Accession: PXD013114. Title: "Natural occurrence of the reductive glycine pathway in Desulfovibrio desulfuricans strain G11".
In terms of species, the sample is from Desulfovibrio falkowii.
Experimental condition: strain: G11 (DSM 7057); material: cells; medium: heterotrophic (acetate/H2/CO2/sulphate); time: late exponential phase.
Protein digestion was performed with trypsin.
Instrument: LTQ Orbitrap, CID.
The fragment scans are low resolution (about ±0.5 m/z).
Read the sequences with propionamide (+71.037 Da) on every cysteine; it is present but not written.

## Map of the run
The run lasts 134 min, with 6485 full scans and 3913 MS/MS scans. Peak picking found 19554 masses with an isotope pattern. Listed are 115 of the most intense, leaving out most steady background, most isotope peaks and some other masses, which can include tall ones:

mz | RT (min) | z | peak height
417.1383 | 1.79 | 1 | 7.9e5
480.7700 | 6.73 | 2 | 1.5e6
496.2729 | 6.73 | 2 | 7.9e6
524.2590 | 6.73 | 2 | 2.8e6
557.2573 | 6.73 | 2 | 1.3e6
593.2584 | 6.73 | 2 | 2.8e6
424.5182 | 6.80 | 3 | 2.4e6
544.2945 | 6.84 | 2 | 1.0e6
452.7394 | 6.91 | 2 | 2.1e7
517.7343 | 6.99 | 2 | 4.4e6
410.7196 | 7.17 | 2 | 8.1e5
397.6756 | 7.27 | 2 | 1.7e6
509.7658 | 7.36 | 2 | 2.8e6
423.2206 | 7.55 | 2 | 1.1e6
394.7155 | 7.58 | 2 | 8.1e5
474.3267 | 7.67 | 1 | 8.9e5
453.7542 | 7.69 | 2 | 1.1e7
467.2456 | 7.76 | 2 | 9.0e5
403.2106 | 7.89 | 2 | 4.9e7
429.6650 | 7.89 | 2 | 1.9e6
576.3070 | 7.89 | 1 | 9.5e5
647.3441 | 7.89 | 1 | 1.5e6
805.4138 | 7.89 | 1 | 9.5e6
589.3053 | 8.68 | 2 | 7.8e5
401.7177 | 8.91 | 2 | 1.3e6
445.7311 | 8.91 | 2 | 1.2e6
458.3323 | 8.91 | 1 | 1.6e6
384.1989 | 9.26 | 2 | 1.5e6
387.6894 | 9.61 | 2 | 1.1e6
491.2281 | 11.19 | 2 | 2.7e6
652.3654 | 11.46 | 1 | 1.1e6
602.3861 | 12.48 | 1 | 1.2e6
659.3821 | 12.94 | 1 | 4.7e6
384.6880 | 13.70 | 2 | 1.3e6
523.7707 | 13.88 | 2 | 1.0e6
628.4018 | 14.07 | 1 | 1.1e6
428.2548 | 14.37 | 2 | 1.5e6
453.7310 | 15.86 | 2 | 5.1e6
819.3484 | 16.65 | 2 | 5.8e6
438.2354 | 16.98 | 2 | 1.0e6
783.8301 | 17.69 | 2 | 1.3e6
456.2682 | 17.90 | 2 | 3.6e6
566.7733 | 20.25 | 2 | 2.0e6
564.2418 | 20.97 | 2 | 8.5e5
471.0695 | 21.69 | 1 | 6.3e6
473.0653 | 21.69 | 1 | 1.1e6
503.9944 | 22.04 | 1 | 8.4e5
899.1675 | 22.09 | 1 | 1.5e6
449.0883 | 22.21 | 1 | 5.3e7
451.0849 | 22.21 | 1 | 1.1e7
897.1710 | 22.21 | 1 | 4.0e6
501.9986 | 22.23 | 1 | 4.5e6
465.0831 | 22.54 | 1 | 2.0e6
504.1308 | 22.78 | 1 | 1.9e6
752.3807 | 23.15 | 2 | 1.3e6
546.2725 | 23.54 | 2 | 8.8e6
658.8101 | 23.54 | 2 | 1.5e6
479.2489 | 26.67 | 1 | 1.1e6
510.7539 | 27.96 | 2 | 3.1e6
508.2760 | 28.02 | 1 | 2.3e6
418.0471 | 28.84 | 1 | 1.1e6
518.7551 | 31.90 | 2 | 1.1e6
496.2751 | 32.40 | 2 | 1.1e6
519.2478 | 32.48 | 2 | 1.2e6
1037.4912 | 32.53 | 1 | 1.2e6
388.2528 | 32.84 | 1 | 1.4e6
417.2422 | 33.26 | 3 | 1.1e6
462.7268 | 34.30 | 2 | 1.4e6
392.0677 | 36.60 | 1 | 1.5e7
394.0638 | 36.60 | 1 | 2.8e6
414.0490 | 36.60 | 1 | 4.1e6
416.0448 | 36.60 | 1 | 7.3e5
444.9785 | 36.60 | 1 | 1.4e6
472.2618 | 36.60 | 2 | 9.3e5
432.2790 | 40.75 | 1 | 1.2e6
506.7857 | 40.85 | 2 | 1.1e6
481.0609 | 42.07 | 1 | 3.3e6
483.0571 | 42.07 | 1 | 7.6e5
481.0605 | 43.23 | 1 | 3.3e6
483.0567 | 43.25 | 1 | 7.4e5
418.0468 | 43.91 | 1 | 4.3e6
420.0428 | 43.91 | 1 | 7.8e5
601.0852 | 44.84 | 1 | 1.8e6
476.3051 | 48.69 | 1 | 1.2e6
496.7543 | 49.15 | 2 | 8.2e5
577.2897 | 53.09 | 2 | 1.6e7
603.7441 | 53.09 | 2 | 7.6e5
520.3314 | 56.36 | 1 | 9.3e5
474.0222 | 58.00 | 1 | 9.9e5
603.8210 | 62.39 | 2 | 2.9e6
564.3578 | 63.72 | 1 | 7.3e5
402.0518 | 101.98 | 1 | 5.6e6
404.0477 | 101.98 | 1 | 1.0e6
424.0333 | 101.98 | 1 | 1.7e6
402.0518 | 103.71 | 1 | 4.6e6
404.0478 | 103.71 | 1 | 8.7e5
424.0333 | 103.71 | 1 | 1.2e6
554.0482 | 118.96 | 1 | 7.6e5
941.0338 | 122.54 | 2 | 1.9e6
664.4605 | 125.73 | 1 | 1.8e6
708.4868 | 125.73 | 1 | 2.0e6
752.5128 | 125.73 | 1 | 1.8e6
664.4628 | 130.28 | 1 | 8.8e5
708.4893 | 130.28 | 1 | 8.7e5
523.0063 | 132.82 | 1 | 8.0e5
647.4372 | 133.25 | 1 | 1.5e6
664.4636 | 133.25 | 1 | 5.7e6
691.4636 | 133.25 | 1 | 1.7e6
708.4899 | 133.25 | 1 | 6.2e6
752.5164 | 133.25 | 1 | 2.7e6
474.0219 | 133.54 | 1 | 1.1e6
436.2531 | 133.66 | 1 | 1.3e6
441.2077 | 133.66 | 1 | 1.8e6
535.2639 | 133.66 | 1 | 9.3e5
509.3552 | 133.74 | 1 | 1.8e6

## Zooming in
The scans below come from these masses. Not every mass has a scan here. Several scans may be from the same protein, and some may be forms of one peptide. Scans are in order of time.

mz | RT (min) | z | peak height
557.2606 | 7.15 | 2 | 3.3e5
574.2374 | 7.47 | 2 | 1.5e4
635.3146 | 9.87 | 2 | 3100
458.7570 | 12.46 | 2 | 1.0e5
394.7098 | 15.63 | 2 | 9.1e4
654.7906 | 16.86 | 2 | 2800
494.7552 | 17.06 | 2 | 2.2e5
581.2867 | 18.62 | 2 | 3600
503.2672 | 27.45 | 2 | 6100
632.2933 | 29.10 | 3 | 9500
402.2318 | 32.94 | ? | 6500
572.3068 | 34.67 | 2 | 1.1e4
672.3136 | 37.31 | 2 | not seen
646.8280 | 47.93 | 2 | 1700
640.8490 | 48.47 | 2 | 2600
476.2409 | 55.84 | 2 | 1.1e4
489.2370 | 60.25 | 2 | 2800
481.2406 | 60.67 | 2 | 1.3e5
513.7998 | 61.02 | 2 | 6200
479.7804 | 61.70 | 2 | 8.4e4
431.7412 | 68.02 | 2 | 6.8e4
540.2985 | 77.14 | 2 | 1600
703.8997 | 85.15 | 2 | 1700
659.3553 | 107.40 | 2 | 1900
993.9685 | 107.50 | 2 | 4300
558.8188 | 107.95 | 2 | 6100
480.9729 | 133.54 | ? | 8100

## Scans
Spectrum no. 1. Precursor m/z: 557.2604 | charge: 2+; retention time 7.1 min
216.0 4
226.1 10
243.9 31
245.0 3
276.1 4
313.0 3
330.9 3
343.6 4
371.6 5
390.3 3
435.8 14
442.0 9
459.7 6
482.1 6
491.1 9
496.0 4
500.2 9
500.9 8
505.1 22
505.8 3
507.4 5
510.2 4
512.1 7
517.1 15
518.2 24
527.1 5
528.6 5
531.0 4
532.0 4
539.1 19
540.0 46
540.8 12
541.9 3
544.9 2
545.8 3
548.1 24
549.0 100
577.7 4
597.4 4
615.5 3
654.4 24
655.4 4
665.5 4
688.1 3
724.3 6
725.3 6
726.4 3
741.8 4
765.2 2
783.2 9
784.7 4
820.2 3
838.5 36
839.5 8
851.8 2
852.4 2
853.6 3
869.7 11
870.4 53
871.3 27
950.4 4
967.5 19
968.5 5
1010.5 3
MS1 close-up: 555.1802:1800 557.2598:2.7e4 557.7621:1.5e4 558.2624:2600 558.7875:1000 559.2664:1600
ID: NESEHQIEK
How sure: almost certain
Runners-up: n/a
Matched peaks: 216.0 -> a2, 226.1 -> b2-H2O, 243.9 -> b2, 276.1 -> y2, 313.0 -> b3-H2O, 435.8 -> y7(2+), 442.0 -> b4-H2O, 491.1 -> y8-H2O(2+), 500.2 -> y8(2+) or y4-NH3, 517.1 -> y4, 548.1 -> precursor-H2O(2+), 549.0 -> precursor-NH3(2+), 654.4 -> y5, 655.4 -> y5 M+1, 783.2 -> y6, 820.2 -> b7-H2O, 838.5 -> b7, 839.5 -> b7 M+1, 852.4 -> y7-H2O, 870.4 -> y7, 871.3 -> y7 M+1, 950.4 -> b8-NH3, 967.5 -> b8, 968.5 -> b8 M+1

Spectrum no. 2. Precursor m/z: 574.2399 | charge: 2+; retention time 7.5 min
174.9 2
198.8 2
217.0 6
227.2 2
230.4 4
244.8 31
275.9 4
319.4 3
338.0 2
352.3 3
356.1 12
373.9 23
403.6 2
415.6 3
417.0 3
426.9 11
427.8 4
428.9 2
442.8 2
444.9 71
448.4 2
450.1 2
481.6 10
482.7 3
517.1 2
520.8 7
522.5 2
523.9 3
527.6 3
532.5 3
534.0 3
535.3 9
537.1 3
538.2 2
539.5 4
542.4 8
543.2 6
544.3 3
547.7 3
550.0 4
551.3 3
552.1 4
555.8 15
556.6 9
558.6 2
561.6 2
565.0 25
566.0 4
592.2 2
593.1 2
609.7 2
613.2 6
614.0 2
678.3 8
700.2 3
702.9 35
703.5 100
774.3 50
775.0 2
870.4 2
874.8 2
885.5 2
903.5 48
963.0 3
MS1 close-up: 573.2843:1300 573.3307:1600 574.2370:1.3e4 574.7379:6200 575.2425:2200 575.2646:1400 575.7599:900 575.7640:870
ID: DEEAPASEGDK
How sure: almost certain
Runners-up: n/a
Matched peaks: 217.0 -> a2, 244.8 -> b2, 356.1 -> b3-H2O, 373.9 -> b3, 444.9 -> b4, 535.3 -> y5, 542.4 -> b5, 565.0 -> precursor-H2O(2+), 613.2 -> b6, 700.2 -> b7, 703.5 -> y7, 774.3 -> y8, 885.5 -> y9-H2O, 903.5 -> y9

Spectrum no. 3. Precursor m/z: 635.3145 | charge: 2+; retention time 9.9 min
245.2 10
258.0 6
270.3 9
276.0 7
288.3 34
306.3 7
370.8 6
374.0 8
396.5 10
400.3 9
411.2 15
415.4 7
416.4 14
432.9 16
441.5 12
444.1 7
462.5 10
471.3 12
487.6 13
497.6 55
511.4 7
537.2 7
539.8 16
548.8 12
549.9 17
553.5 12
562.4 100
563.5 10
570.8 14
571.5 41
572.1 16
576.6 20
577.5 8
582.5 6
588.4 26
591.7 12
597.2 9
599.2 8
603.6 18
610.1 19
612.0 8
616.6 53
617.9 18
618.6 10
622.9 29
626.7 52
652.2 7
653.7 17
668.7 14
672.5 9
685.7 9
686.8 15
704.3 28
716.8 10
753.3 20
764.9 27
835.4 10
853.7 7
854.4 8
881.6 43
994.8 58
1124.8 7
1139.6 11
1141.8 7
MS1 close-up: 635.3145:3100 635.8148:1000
ID: RNESEHQIEK
How sure: highly likely
Runners-up: n/a
Matched peaks: 400.3 -> b3, 487.6 -> b4, 562.4 -> b9(2+), 616.6 -> b5, 626.7 -> precursor-H2O(2+), 881.6 -> b7, 994.8 -> b8

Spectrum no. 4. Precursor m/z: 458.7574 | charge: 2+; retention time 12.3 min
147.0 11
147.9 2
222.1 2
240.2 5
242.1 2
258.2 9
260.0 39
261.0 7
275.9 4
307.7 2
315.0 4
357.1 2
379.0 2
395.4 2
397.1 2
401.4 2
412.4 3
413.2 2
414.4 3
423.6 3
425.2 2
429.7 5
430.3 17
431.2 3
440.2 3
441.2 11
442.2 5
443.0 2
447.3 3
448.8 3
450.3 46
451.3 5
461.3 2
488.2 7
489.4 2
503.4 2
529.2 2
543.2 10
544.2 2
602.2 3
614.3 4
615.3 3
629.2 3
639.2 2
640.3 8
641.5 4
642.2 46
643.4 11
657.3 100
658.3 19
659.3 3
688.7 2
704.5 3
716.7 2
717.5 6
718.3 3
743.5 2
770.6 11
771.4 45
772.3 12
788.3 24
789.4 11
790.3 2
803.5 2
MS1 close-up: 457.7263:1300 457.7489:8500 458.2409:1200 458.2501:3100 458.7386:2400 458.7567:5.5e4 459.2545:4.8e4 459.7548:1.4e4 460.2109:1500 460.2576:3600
ID: KADVGADIK
How sure: more likely than not
Runners-up: n/a
Matched peaks: 147.0 -> y1, 260.0 -> y2, 315.0 -> b3, 602.2 -> y6, 639.2 -> b7-H2O, 640.3 -> b7-NH3, 641.5 -> b7-NH3 M+1, 657.3 -> b7, 658.3 -> b7 M+1, 788.3 -> y8, 789.4 -> y8 M+1

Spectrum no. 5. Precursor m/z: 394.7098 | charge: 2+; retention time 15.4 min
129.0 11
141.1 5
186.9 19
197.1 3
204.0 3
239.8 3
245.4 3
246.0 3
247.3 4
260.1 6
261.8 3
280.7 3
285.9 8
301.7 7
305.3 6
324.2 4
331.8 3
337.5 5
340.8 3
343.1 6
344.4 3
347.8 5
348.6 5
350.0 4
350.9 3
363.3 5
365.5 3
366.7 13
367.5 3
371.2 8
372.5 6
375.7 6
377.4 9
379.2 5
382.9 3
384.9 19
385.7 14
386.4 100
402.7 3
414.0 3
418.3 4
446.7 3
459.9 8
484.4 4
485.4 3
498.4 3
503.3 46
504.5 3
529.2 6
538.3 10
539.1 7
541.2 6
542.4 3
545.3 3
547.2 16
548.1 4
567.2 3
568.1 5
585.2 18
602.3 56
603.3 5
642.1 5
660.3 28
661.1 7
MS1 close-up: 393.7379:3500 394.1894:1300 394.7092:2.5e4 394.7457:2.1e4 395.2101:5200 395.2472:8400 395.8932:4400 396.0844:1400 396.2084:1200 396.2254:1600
ID: ADVGADIK
How sure: almost certain
Runners-up: n/a
Matched peaks: 129.0 -> y1-H2O, 186.9 -> b2, 260.1 -> y2, 285.9 -> b3, 343.1 -> b4, 503.3 -> y5, 529.2 -> b6, 585.2 -> y6-NH3, 602.3 -> y6, 603.3 -> y6 M+1

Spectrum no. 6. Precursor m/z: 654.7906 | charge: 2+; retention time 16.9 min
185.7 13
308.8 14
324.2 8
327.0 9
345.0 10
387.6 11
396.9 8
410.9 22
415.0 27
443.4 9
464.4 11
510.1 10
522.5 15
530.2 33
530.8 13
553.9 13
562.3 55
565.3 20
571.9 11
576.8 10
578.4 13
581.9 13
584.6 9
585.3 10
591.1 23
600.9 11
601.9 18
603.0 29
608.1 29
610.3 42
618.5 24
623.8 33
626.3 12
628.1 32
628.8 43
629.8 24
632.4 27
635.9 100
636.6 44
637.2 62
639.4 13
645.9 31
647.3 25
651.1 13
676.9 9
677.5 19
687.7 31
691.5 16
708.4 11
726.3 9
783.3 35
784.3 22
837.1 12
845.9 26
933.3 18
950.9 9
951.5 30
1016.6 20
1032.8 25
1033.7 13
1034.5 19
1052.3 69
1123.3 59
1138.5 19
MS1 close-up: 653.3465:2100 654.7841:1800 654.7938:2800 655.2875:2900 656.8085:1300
ID: NAATGDTLCDEK
How sure: almost certain
Runners-up: n/a
Matched peaks: 415.0 -> b5, 530.2 -> b6, 562.3 -> y10(2+), 565.3 -> y4, 645.9 -> precursor-H2O(2+), 726.3 -> b8-H2O, 933.3 -> y8-H2O, 951.5 -> y8, 1052.3 -> y9, 1123.3 -> y10

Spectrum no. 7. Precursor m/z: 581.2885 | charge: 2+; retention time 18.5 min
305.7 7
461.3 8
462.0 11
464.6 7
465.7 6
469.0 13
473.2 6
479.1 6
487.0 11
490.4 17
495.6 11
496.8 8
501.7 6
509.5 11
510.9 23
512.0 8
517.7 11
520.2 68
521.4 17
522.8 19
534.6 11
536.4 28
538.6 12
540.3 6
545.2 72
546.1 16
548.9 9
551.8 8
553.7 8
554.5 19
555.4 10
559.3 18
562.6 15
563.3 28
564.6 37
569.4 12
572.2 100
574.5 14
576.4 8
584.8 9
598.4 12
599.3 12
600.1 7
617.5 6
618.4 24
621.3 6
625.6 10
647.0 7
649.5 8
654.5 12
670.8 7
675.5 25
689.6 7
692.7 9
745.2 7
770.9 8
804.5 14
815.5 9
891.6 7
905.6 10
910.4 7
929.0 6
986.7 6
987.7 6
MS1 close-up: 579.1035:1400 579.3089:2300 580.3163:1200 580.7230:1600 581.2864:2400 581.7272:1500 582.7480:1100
ID: AGQTEGGVDLSK
How sure: almost certain
Runners-up: n/a
Matched peaks: 572.2 -> precursor-H2O(2+), 618.4 -> y6, 675.5 -> y7, 804.5 -> y8, 815.5 -> b9, 905.6 -> y9, 910.4 -> b10-H2O

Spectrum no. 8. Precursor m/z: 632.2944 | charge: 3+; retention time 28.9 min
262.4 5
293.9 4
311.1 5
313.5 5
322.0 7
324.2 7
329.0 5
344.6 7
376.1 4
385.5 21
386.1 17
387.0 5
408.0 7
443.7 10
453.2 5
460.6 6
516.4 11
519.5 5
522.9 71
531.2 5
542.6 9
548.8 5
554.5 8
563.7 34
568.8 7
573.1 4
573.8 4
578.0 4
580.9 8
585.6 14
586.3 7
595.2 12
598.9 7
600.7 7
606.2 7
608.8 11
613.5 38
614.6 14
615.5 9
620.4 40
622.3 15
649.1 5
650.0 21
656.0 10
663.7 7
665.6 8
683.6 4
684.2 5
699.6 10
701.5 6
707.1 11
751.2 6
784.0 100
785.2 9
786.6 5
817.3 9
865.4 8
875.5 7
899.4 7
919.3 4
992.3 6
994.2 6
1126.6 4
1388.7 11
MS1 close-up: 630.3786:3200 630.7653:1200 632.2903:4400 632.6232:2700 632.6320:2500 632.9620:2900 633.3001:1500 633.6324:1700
ID: QSIPASGQPGSPHEMESR
How sure: highly likely
Runners-up: n/a
Matched peaks: 311.1 -> b3-H2O, 385.5 -> b8(2+), 443.7 -> y7(2+), 453.2 -> b10-H2O(2+), 522.9 -> y15(3+), 554.5 -> b12(2+), 563.7 -> y10(2+), 699.6 -> y13(2+), 784.0 -> y15(2+), 817.3 -> b16(2+), 1126.6 -> y10

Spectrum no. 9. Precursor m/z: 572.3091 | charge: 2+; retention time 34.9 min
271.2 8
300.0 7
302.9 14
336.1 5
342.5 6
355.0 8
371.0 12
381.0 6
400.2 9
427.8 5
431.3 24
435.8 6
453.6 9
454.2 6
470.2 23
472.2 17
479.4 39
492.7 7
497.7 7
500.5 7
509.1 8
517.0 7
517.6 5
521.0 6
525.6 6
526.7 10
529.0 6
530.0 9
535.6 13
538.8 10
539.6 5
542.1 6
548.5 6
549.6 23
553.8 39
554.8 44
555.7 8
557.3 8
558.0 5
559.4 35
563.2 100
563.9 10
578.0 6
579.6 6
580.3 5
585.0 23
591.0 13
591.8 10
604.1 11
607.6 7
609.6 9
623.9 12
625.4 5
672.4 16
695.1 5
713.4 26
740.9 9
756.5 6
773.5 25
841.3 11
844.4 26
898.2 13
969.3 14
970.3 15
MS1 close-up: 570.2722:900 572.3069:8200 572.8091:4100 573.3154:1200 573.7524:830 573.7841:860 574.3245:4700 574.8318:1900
ID: ADIATLQQGAR
How sure: almost certain
Runners-up: n/a
Matched peaks: 300.0 -> b3, 302.9 -> y3, 371.0 -> b4, 431.3 -> y4, 454.2 -> b5-H2O, 472.2 -> b5, 479.4 -> y9(2+), 557.3 -> a6, 559.4 -> y5, 563.2 -> precursor-H2O(2+), 672.4 -> y6, 713.4 -> b7, 773.5 -> y7, 841.3 -> b8, 844.4 -> y8, 898.2 -> b9, 969.3 -> b10

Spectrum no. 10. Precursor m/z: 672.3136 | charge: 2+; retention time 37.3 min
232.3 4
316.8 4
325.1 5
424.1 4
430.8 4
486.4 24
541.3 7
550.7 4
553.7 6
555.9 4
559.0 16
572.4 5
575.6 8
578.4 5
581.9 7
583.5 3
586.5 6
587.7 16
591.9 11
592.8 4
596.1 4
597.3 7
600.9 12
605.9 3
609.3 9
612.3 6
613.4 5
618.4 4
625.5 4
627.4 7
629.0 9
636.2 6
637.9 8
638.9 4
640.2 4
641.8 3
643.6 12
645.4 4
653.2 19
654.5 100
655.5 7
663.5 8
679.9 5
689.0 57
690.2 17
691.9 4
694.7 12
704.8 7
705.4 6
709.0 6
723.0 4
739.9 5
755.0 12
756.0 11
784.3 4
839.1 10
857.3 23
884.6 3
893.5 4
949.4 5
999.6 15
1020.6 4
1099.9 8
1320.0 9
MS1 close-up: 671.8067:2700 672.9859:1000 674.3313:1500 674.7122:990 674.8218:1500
ID: DLDDETPAPVDR selected as M+1
How sure: about even
Runners-up: n/a
Matched peaks: 486.4 -> y4, 636.2 -> y6-H2O, 654.5 -> y6, 655.5 -> y6 M+1, 689.0 -> b6, 690.2 -> b6 M+1, 857.3 -> b8, 884.6 -> y8, 999.6 -> y9

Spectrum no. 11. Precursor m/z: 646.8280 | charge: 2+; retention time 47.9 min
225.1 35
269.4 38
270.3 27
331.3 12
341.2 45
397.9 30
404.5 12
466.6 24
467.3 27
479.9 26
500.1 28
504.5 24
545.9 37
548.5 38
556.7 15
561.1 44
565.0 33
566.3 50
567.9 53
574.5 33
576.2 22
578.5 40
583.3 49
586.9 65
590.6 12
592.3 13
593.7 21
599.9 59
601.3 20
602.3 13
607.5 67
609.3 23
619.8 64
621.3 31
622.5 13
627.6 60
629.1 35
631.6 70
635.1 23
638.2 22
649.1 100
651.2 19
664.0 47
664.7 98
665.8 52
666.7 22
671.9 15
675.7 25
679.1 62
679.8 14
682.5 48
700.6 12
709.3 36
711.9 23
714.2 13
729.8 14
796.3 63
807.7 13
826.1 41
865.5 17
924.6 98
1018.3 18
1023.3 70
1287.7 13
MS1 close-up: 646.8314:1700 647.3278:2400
ID: VAVVQDDVEYR
How sure: almost certain
Runners-up: n/a
Matched peaks: 341.2 -> y5(2+) or a4, 467.3 -> y3, 566.3 -> y4, 709.3 -> b7-H2O, 796.3 -> y6, 924.6 -> y7, 1023.3 -> y8

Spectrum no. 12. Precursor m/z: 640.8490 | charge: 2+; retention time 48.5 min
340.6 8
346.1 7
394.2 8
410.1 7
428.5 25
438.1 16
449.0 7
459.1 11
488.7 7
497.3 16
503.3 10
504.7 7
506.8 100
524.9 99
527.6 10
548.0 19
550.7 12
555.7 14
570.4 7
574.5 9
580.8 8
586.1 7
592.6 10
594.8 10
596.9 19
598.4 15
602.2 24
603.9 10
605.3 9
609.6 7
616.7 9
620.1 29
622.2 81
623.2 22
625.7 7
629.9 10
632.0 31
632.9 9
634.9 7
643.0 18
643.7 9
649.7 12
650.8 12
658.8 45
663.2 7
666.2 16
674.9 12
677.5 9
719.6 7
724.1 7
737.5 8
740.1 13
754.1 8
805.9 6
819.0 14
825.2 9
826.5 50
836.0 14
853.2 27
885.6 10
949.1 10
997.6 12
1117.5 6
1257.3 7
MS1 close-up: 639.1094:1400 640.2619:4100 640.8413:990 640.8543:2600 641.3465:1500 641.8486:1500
ID: VAIGNPDSVPVGR
How sure: highly likely
Runners-up: n/a
Matched peaks: 428.5 -> y4, 527.6 -> y5, 632.0 -> precursor-H2O(2+), 737.5 -> b8-NH3, 826.5 -> y8, 997.6 -> y10

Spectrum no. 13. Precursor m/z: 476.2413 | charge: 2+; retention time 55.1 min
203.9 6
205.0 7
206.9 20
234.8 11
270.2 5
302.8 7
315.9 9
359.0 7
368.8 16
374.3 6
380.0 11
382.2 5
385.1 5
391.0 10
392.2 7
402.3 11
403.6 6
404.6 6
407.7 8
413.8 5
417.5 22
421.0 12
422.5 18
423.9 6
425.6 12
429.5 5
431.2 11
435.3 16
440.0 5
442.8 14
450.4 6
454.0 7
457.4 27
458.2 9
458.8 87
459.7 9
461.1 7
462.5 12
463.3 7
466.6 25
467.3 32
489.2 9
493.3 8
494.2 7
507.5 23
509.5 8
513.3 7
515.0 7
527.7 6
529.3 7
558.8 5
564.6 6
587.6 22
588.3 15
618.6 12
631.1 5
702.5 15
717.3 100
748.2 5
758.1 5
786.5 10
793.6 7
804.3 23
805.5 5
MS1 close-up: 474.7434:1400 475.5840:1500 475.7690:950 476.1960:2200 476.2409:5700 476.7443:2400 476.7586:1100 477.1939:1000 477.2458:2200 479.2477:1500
ID: FSVEDAVGK
How sure: almost certain
Runners-up: n/a
Matched peaks: 203.9 -> y2, 206.9 -> a2, 234.8 -> b2, 374.3 -> y4, 467.3 -> precursor-H2O(2+), 489.2 -> y5, 631.1 -> b6-H2O, 717.3 -> y7, 748.2 -> b7, 804.3 -> y8, 805.5 -> y8 M+1

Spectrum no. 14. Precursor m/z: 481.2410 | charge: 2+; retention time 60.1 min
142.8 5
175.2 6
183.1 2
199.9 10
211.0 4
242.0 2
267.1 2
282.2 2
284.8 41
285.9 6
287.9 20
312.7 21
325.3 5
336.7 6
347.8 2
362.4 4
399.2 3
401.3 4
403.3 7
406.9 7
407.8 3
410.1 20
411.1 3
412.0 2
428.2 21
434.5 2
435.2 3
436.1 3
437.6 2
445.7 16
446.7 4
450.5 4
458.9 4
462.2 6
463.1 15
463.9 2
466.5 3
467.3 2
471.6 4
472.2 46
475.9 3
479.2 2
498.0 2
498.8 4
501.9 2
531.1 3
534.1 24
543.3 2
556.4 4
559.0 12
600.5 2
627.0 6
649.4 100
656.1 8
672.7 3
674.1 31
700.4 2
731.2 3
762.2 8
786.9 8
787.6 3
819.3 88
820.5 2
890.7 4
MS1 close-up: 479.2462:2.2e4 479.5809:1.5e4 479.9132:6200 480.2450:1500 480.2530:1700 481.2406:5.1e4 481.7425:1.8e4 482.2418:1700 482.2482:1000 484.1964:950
ID: AAGLDMDIR
How sure: almost certain
Runners-up: n/a
Matched peaks: 142.8 -> b2, 199.9 -> b3, 287.9 -> y2, 403.3 -> y3, 410.1 -> b5-H2O or y7(2+), 428.2 -> b5, 445.7 -> y8(2+), 472.2 -> precursor-H2O(2+), 534.1 -> y4, 559.0 -> b6, 649.4 -> y5, 656.1 -> b7-H2O, 674.1 -> b7, 762.2 -> y6, 786.9 -> b8, 819.3 -> y7, 820.5 -> y7 M+1

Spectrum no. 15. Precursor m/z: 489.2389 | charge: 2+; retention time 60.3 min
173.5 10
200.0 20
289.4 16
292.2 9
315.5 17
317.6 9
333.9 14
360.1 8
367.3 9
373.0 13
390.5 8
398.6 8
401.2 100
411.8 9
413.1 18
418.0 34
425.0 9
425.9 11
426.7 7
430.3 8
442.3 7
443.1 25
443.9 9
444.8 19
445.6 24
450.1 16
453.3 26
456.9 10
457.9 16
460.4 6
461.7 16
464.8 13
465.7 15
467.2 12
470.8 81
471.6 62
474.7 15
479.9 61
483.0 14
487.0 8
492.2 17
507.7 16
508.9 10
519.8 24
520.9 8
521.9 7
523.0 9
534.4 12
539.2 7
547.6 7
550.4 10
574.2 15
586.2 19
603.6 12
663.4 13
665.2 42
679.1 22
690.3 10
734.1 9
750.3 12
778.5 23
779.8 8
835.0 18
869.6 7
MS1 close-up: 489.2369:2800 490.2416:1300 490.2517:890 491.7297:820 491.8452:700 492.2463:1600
Against scan 14, this peptide measures about 16.00 Da heavier. Shared peaks include scan 14's b3. Moved by the same mass: that scan's b7 to 690.3, y5 to 665.2.
ID: AAGLDM[Oxidation]DIR
How sure: almost certain
Runners-up: n/a
Matched peaks: 200.0 -> b3, 418.0 -> y7(2+), 479.9 -> precursor-H2O(2+), 665.2 -> y5, 690.3 -> b7

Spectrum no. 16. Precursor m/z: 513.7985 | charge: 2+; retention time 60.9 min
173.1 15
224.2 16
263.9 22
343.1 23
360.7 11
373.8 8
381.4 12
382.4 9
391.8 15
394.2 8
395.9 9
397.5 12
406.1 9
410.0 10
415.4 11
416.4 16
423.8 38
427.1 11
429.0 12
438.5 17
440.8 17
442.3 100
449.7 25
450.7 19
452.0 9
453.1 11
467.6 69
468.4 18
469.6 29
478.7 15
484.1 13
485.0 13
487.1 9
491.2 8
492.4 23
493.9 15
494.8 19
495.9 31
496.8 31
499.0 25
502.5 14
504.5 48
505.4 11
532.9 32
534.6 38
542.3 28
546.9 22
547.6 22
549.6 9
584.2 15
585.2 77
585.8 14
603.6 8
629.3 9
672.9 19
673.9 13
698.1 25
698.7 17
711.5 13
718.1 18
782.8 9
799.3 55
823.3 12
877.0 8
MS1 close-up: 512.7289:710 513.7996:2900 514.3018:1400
ID: GAVTLPNGLGK
How sure: almost certain
Runners-up: n/a
Matched peaks: 442.3 -> b5, 449.7 -> y9(2+), 504.5 -> precursor-H2O(2+), 585.2 -> y6, 698.1 -> y7, 799.3 -> y8, 823.3 -> b9

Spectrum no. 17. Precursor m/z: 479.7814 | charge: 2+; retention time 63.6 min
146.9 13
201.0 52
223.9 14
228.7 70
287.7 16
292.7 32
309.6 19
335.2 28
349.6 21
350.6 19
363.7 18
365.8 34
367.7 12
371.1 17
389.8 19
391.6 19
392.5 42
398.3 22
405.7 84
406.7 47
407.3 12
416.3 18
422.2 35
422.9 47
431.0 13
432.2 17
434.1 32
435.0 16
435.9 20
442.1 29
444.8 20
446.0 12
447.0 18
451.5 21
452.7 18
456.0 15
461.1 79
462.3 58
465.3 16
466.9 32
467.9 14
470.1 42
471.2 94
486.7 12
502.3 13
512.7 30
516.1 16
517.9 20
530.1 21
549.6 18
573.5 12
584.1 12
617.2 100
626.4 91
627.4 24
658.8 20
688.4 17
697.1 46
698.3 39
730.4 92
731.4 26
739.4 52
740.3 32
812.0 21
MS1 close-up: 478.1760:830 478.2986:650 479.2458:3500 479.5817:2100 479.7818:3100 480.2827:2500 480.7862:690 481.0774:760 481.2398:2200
ID: DLLDKLNK
How sure: almost certain
Runners-up: n/a
Matched peaks: 146.9 -> y1, 201.0 -> a2, 365.8 -> y6(2+), 422.2 -> y7(2+), 502.3 -> y4, 617.2 -> y5, 730.4 -> y6, 731.4 -> y6 M+1

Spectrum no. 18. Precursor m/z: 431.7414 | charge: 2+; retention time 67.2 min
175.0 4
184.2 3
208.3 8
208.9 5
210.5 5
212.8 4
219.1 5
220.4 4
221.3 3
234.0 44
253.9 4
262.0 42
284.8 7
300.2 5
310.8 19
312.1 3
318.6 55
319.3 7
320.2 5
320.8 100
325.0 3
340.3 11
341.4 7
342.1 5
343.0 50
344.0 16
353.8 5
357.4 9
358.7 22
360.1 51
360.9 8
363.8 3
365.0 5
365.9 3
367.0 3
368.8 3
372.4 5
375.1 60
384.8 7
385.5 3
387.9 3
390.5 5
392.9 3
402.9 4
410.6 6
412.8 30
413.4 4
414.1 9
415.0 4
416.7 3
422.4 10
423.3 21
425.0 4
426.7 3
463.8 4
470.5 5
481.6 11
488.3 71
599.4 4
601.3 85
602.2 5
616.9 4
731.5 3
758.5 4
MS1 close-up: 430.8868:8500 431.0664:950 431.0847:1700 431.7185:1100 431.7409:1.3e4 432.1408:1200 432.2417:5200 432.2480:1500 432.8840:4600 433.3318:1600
ID: NFILEAR
How sure: highly likely
Runners-up: n/a
Matched peaks: 175.0 -> y1, 234.0 -> a2, 262.0 -> b2, 375.1 -> y3 or b3, 488.3 -> y4, 601.3 -> y5, 602.2 -> y5 M+1

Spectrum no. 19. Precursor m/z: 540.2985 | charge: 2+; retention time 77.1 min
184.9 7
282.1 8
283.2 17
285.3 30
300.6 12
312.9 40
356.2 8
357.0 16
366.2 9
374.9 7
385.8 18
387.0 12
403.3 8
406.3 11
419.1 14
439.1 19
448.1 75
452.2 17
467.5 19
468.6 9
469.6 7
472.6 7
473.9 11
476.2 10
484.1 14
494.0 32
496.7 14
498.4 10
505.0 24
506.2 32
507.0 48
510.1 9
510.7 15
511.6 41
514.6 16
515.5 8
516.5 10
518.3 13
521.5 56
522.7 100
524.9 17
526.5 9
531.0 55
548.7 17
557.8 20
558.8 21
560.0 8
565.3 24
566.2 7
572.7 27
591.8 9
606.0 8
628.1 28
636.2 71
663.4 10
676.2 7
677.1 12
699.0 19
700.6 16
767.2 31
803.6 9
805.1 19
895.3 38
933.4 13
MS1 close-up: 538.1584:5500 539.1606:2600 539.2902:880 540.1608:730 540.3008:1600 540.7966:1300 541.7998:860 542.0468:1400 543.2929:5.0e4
ID: ALQMALAYAK
How sure: almost certain
Runners-up: n/a
Matched peaks: 184.9 -> b2, 283.2 -> y5(2+), 312.9 -> b3, 448.1 -> y8(2+), 452.2 -> y4, 531.0 -> precursor-H2O(2+), 565.3 -> y5, 566.2 -> y5 M+1, 628.1 -> b6, 636.2 -> y6, 767.2 -> y7, 895.3 -> y8, 933.4 -> b9

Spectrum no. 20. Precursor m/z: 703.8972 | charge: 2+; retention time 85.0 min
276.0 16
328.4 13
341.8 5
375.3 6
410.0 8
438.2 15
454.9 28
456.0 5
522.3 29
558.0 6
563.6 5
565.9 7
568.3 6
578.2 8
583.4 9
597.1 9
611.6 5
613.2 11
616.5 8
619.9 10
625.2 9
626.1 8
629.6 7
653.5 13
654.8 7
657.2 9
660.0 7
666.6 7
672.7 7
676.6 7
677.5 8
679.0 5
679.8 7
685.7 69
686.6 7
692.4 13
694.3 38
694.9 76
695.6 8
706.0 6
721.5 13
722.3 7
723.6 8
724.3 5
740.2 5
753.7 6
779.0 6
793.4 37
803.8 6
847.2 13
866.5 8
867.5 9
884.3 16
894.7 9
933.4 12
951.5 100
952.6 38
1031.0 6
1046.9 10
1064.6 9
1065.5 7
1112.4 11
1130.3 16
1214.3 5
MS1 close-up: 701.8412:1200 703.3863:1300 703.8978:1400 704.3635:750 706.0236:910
ID: VGGQIGTTGIFVTR selected as M+1
How sure: almost certain
Runners-up: n/a
Matched peaks: 276.0 -> y2, 375.3 -> y3, 438.2 -> b5-NH3, 522.3 -> y4, 597.1 -> y11(2+), 613.2 -> b7, 625.2 -> y12(2+), 692.4 -> y6, 694.3 -> precursor-H2O(2+), 793.4 -> y7, 866.5 -> b10-H2O, 867.5 -> b10-NH3, 884.3 -> b10, 933.4 -> y9-H2O, 951.5 -> y9, 952.6 -> y9 M+1, 1064.6 -> y10, 1112.4 -> b12-H2O, 1130.3 -> b12

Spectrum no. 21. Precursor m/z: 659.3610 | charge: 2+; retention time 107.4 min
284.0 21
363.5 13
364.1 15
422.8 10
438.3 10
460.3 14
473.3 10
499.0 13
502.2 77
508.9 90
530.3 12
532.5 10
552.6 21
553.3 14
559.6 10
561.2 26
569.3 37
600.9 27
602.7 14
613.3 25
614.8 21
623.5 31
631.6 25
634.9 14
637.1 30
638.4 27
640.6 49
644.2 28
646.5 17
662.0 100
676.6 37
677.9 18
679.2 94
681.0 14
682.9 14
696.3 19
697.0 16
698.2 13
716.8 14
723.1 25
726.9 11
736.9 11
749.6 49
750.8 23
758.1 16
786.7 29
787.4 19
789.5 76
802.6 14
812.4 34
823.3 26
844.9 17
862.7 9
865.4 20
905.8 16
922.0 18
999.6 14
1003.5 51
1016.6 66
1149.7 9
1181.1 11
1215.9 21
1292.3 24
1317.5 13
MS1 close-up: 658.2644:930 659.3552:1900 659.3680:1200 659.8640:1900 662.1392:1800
ID: TSIPGIFAAGDIR
How sure: highly likely
Runners-up: n/a
Matched peaks: 438.3 -> b5-H2O, 460.3 -> y4, 508.9 -> y10(2+), 569.3 -> b6, 749.6 -> y7, 787.4 -> b8, 862.7 -> y8, 999.6 -> y10-NH3, 1016.6 -> y10

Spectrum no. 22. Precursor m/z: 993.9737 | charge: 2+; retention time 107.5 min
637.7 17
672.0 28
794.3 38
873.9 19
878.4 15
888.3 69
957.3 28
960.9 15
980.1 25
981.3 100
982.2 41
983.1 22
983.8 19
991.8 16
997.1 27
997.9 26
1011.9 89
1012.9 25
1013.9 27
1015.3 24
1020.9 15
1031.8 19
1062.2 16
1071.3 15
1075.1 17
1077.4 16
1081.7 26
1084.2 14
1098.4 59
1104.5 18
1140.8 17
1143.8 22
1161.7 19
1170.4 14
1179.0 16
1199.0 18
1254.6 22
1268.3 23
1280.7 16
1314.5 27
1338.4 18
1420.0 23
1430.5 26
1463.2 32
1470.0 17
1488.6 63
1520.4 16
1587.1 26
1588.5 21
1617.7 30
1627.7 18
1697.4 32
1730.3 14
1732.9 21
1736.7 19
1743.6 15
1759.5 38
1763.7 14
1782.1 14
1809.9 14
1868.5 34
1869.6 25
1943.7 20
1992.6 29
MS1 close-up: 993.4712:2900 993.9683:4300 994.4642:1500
ID: IDAVVCDDPVAMYYVNK selected as M+1
How sure: about even
Runners-up: n/a
Matched peaks: 794.3 -> y13(2+), 888.3 -> y7, 981.3 -> b9-H2O, 982.2 -> b9-H2O M+1, 1098.4 -> b10, 1314.5 -> y11, 1488.6 -> y12

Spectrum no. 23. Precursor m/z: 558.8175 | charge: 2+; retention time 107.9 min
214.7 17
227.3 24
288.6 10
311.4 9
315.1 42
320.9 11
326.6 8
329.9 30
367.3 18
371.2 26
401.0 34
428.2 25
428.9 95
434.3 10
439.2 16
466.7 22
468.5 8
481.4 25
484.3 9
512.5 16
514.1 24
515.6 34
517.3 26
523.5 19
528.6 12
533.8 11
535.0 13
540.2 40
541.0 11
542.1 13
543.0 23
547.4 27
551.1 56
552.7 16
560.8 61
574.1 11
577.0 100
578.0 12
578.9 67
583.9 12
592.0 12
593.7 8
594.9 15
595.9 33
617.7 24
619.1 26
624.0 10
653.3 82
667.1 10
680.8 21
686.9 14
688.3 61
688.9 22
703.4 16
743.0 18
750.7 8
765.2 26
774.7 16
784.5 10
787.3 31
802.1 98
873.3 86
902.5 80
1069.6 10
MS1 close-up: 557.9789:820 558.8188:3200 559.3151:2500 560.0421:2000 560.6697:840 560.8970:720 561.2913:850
ID: DVDVFLIAPK
How sure: almost certain
Runners-up: n/a
Matched peaks: 315.1 -> y3, 329.9 -> b3, 401.0 -> a4, 428.2 -> y4, 428.9 -> b4, 688.3 -> y6, 787.3 -> y7, 802.1 -> b7, 873.3 -> b8, 902.5 -> y8

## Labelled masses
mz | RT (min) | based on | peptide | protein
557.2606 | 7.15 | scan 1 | NESEHQIEK | ilvC
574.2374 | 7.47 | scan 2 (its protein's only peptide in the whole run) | DEEAPASEGDK | NADH-quinone oxidoreductase subunit B family protein (A0ABQ0E5Z8) (rests on one peptide)
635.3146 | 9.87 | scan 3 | RNESEHQIEK | ilvC
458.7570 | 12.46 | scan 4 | KADVGADIK (uncertain) | Basic amino acid ABC transporter substrate-binding protein (A0ABQ0EA18), if the peptide is right
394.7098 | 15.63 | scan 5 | ADVGADIK | Basic amino acid ABC transporter substrate-binding protein (A0ABQ0EA18)
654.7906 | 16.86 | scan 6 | NAATGDTLCDEK | Elongation factor G (A0ABQ0E4N5)
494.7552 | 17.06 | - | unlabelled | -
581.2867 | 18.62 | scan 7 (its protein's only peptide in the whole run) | AGQTEGGVDLSK | ribBA (rests on one peptide)
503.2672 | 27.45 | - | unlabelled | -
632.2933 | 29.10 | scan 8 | QSIPASGQPGSPHEMESR | Lysozyme inhibitor LprI-like N-terminal domain-containing protein (A0ABQ0E9C6)
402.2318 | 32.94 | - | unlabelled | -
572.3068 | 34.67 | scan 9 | ADIATLQQGAR | Flagellin (A0ABQ0E804)
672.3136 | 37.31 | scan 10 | DLDDETPAPVDR selected as M+1 (uncertain) | Lysozyme inhibitor LprI-like N-terminal domain-containing protein (A0ABQ0E9C6), if the peptide is right
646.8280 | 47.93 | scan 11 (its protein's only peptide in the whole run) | VAVVQDDVEYR | Uncharacterized protein (A0ABQ0EBZ0) (rests on one peptide)
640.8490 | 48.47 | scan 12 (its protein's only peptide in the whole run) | VAIGNPDSVPVGR | modA (rests on one peptide)
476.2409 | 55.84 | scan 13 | FSVEDAVGK | rplA
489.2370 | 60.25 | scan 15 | AAGLDM[Oxidation]DIR | Basic amino acid ABC transporter substrate-binding protein (A0ABQ0EA18)
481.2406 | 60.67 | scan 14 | AAGLDMDIR | Basic amino acid ABC transporter substrate-binding protein (A0ABQ0EA18)
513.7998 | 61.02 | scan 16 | GAVTLPNGLGK | rplA
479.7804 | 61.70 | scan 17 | DLLDKLNK | Basic amino acid ABC transporter substrate-binding protein (A0ABQ0EA18)
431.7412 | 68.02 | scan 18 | NFILEAR | ilvC
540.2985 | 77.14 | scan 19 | ALQMALAYAK | ilvC
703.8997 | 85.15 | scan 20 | VGGQIGTTGIFVTR selected as M+1 | Basic amino acid ABC transporter substrate-binding protein (A0ABQ0EA18)
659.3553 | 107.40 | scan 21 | TSIPGIFAAGDIR | FAD-dependent oxidoreductase (A0ABQ0E7D3)
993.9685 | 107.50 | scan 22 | IDAVVCDDPVAMYYVNK selected as M+1 (only a guess) | Basic amino acid ABC transporter substrate-binding protein (A0ABQ0EA18), if the peptide is right
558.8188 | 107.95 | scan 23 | DVDVFLIAPK | ilvC
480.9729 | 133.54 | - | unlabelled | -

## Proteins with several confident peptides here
- Scans 1, 3, 18, 19 and 23: 5 peptides of Ketol-acid reductoisomerase (NADP(+)) (ilvC, A0ABQ0E4Z3). These scans cover residues 121-130, 160-169, 289-295 and 306-315 of its 333 residues.
- Scans 5, 14, 15, 17 and 20: 4 peptides of Basic amino acid ABC transporter substrate-binding protein (Defa_19490, A0ABQ0EA18). These scans cover residues 59-67, 132-145, 147-154 and 217-224 of its 247 residues. Scans 4 and 22 may belong here too.
- Scans 13 and 16: 2 peptides of Large ribosomal subunit protein uL1 (rplA, A0ABQ0E6D3). These scans cover residues 29-37 and 69-79 of its 243 residues.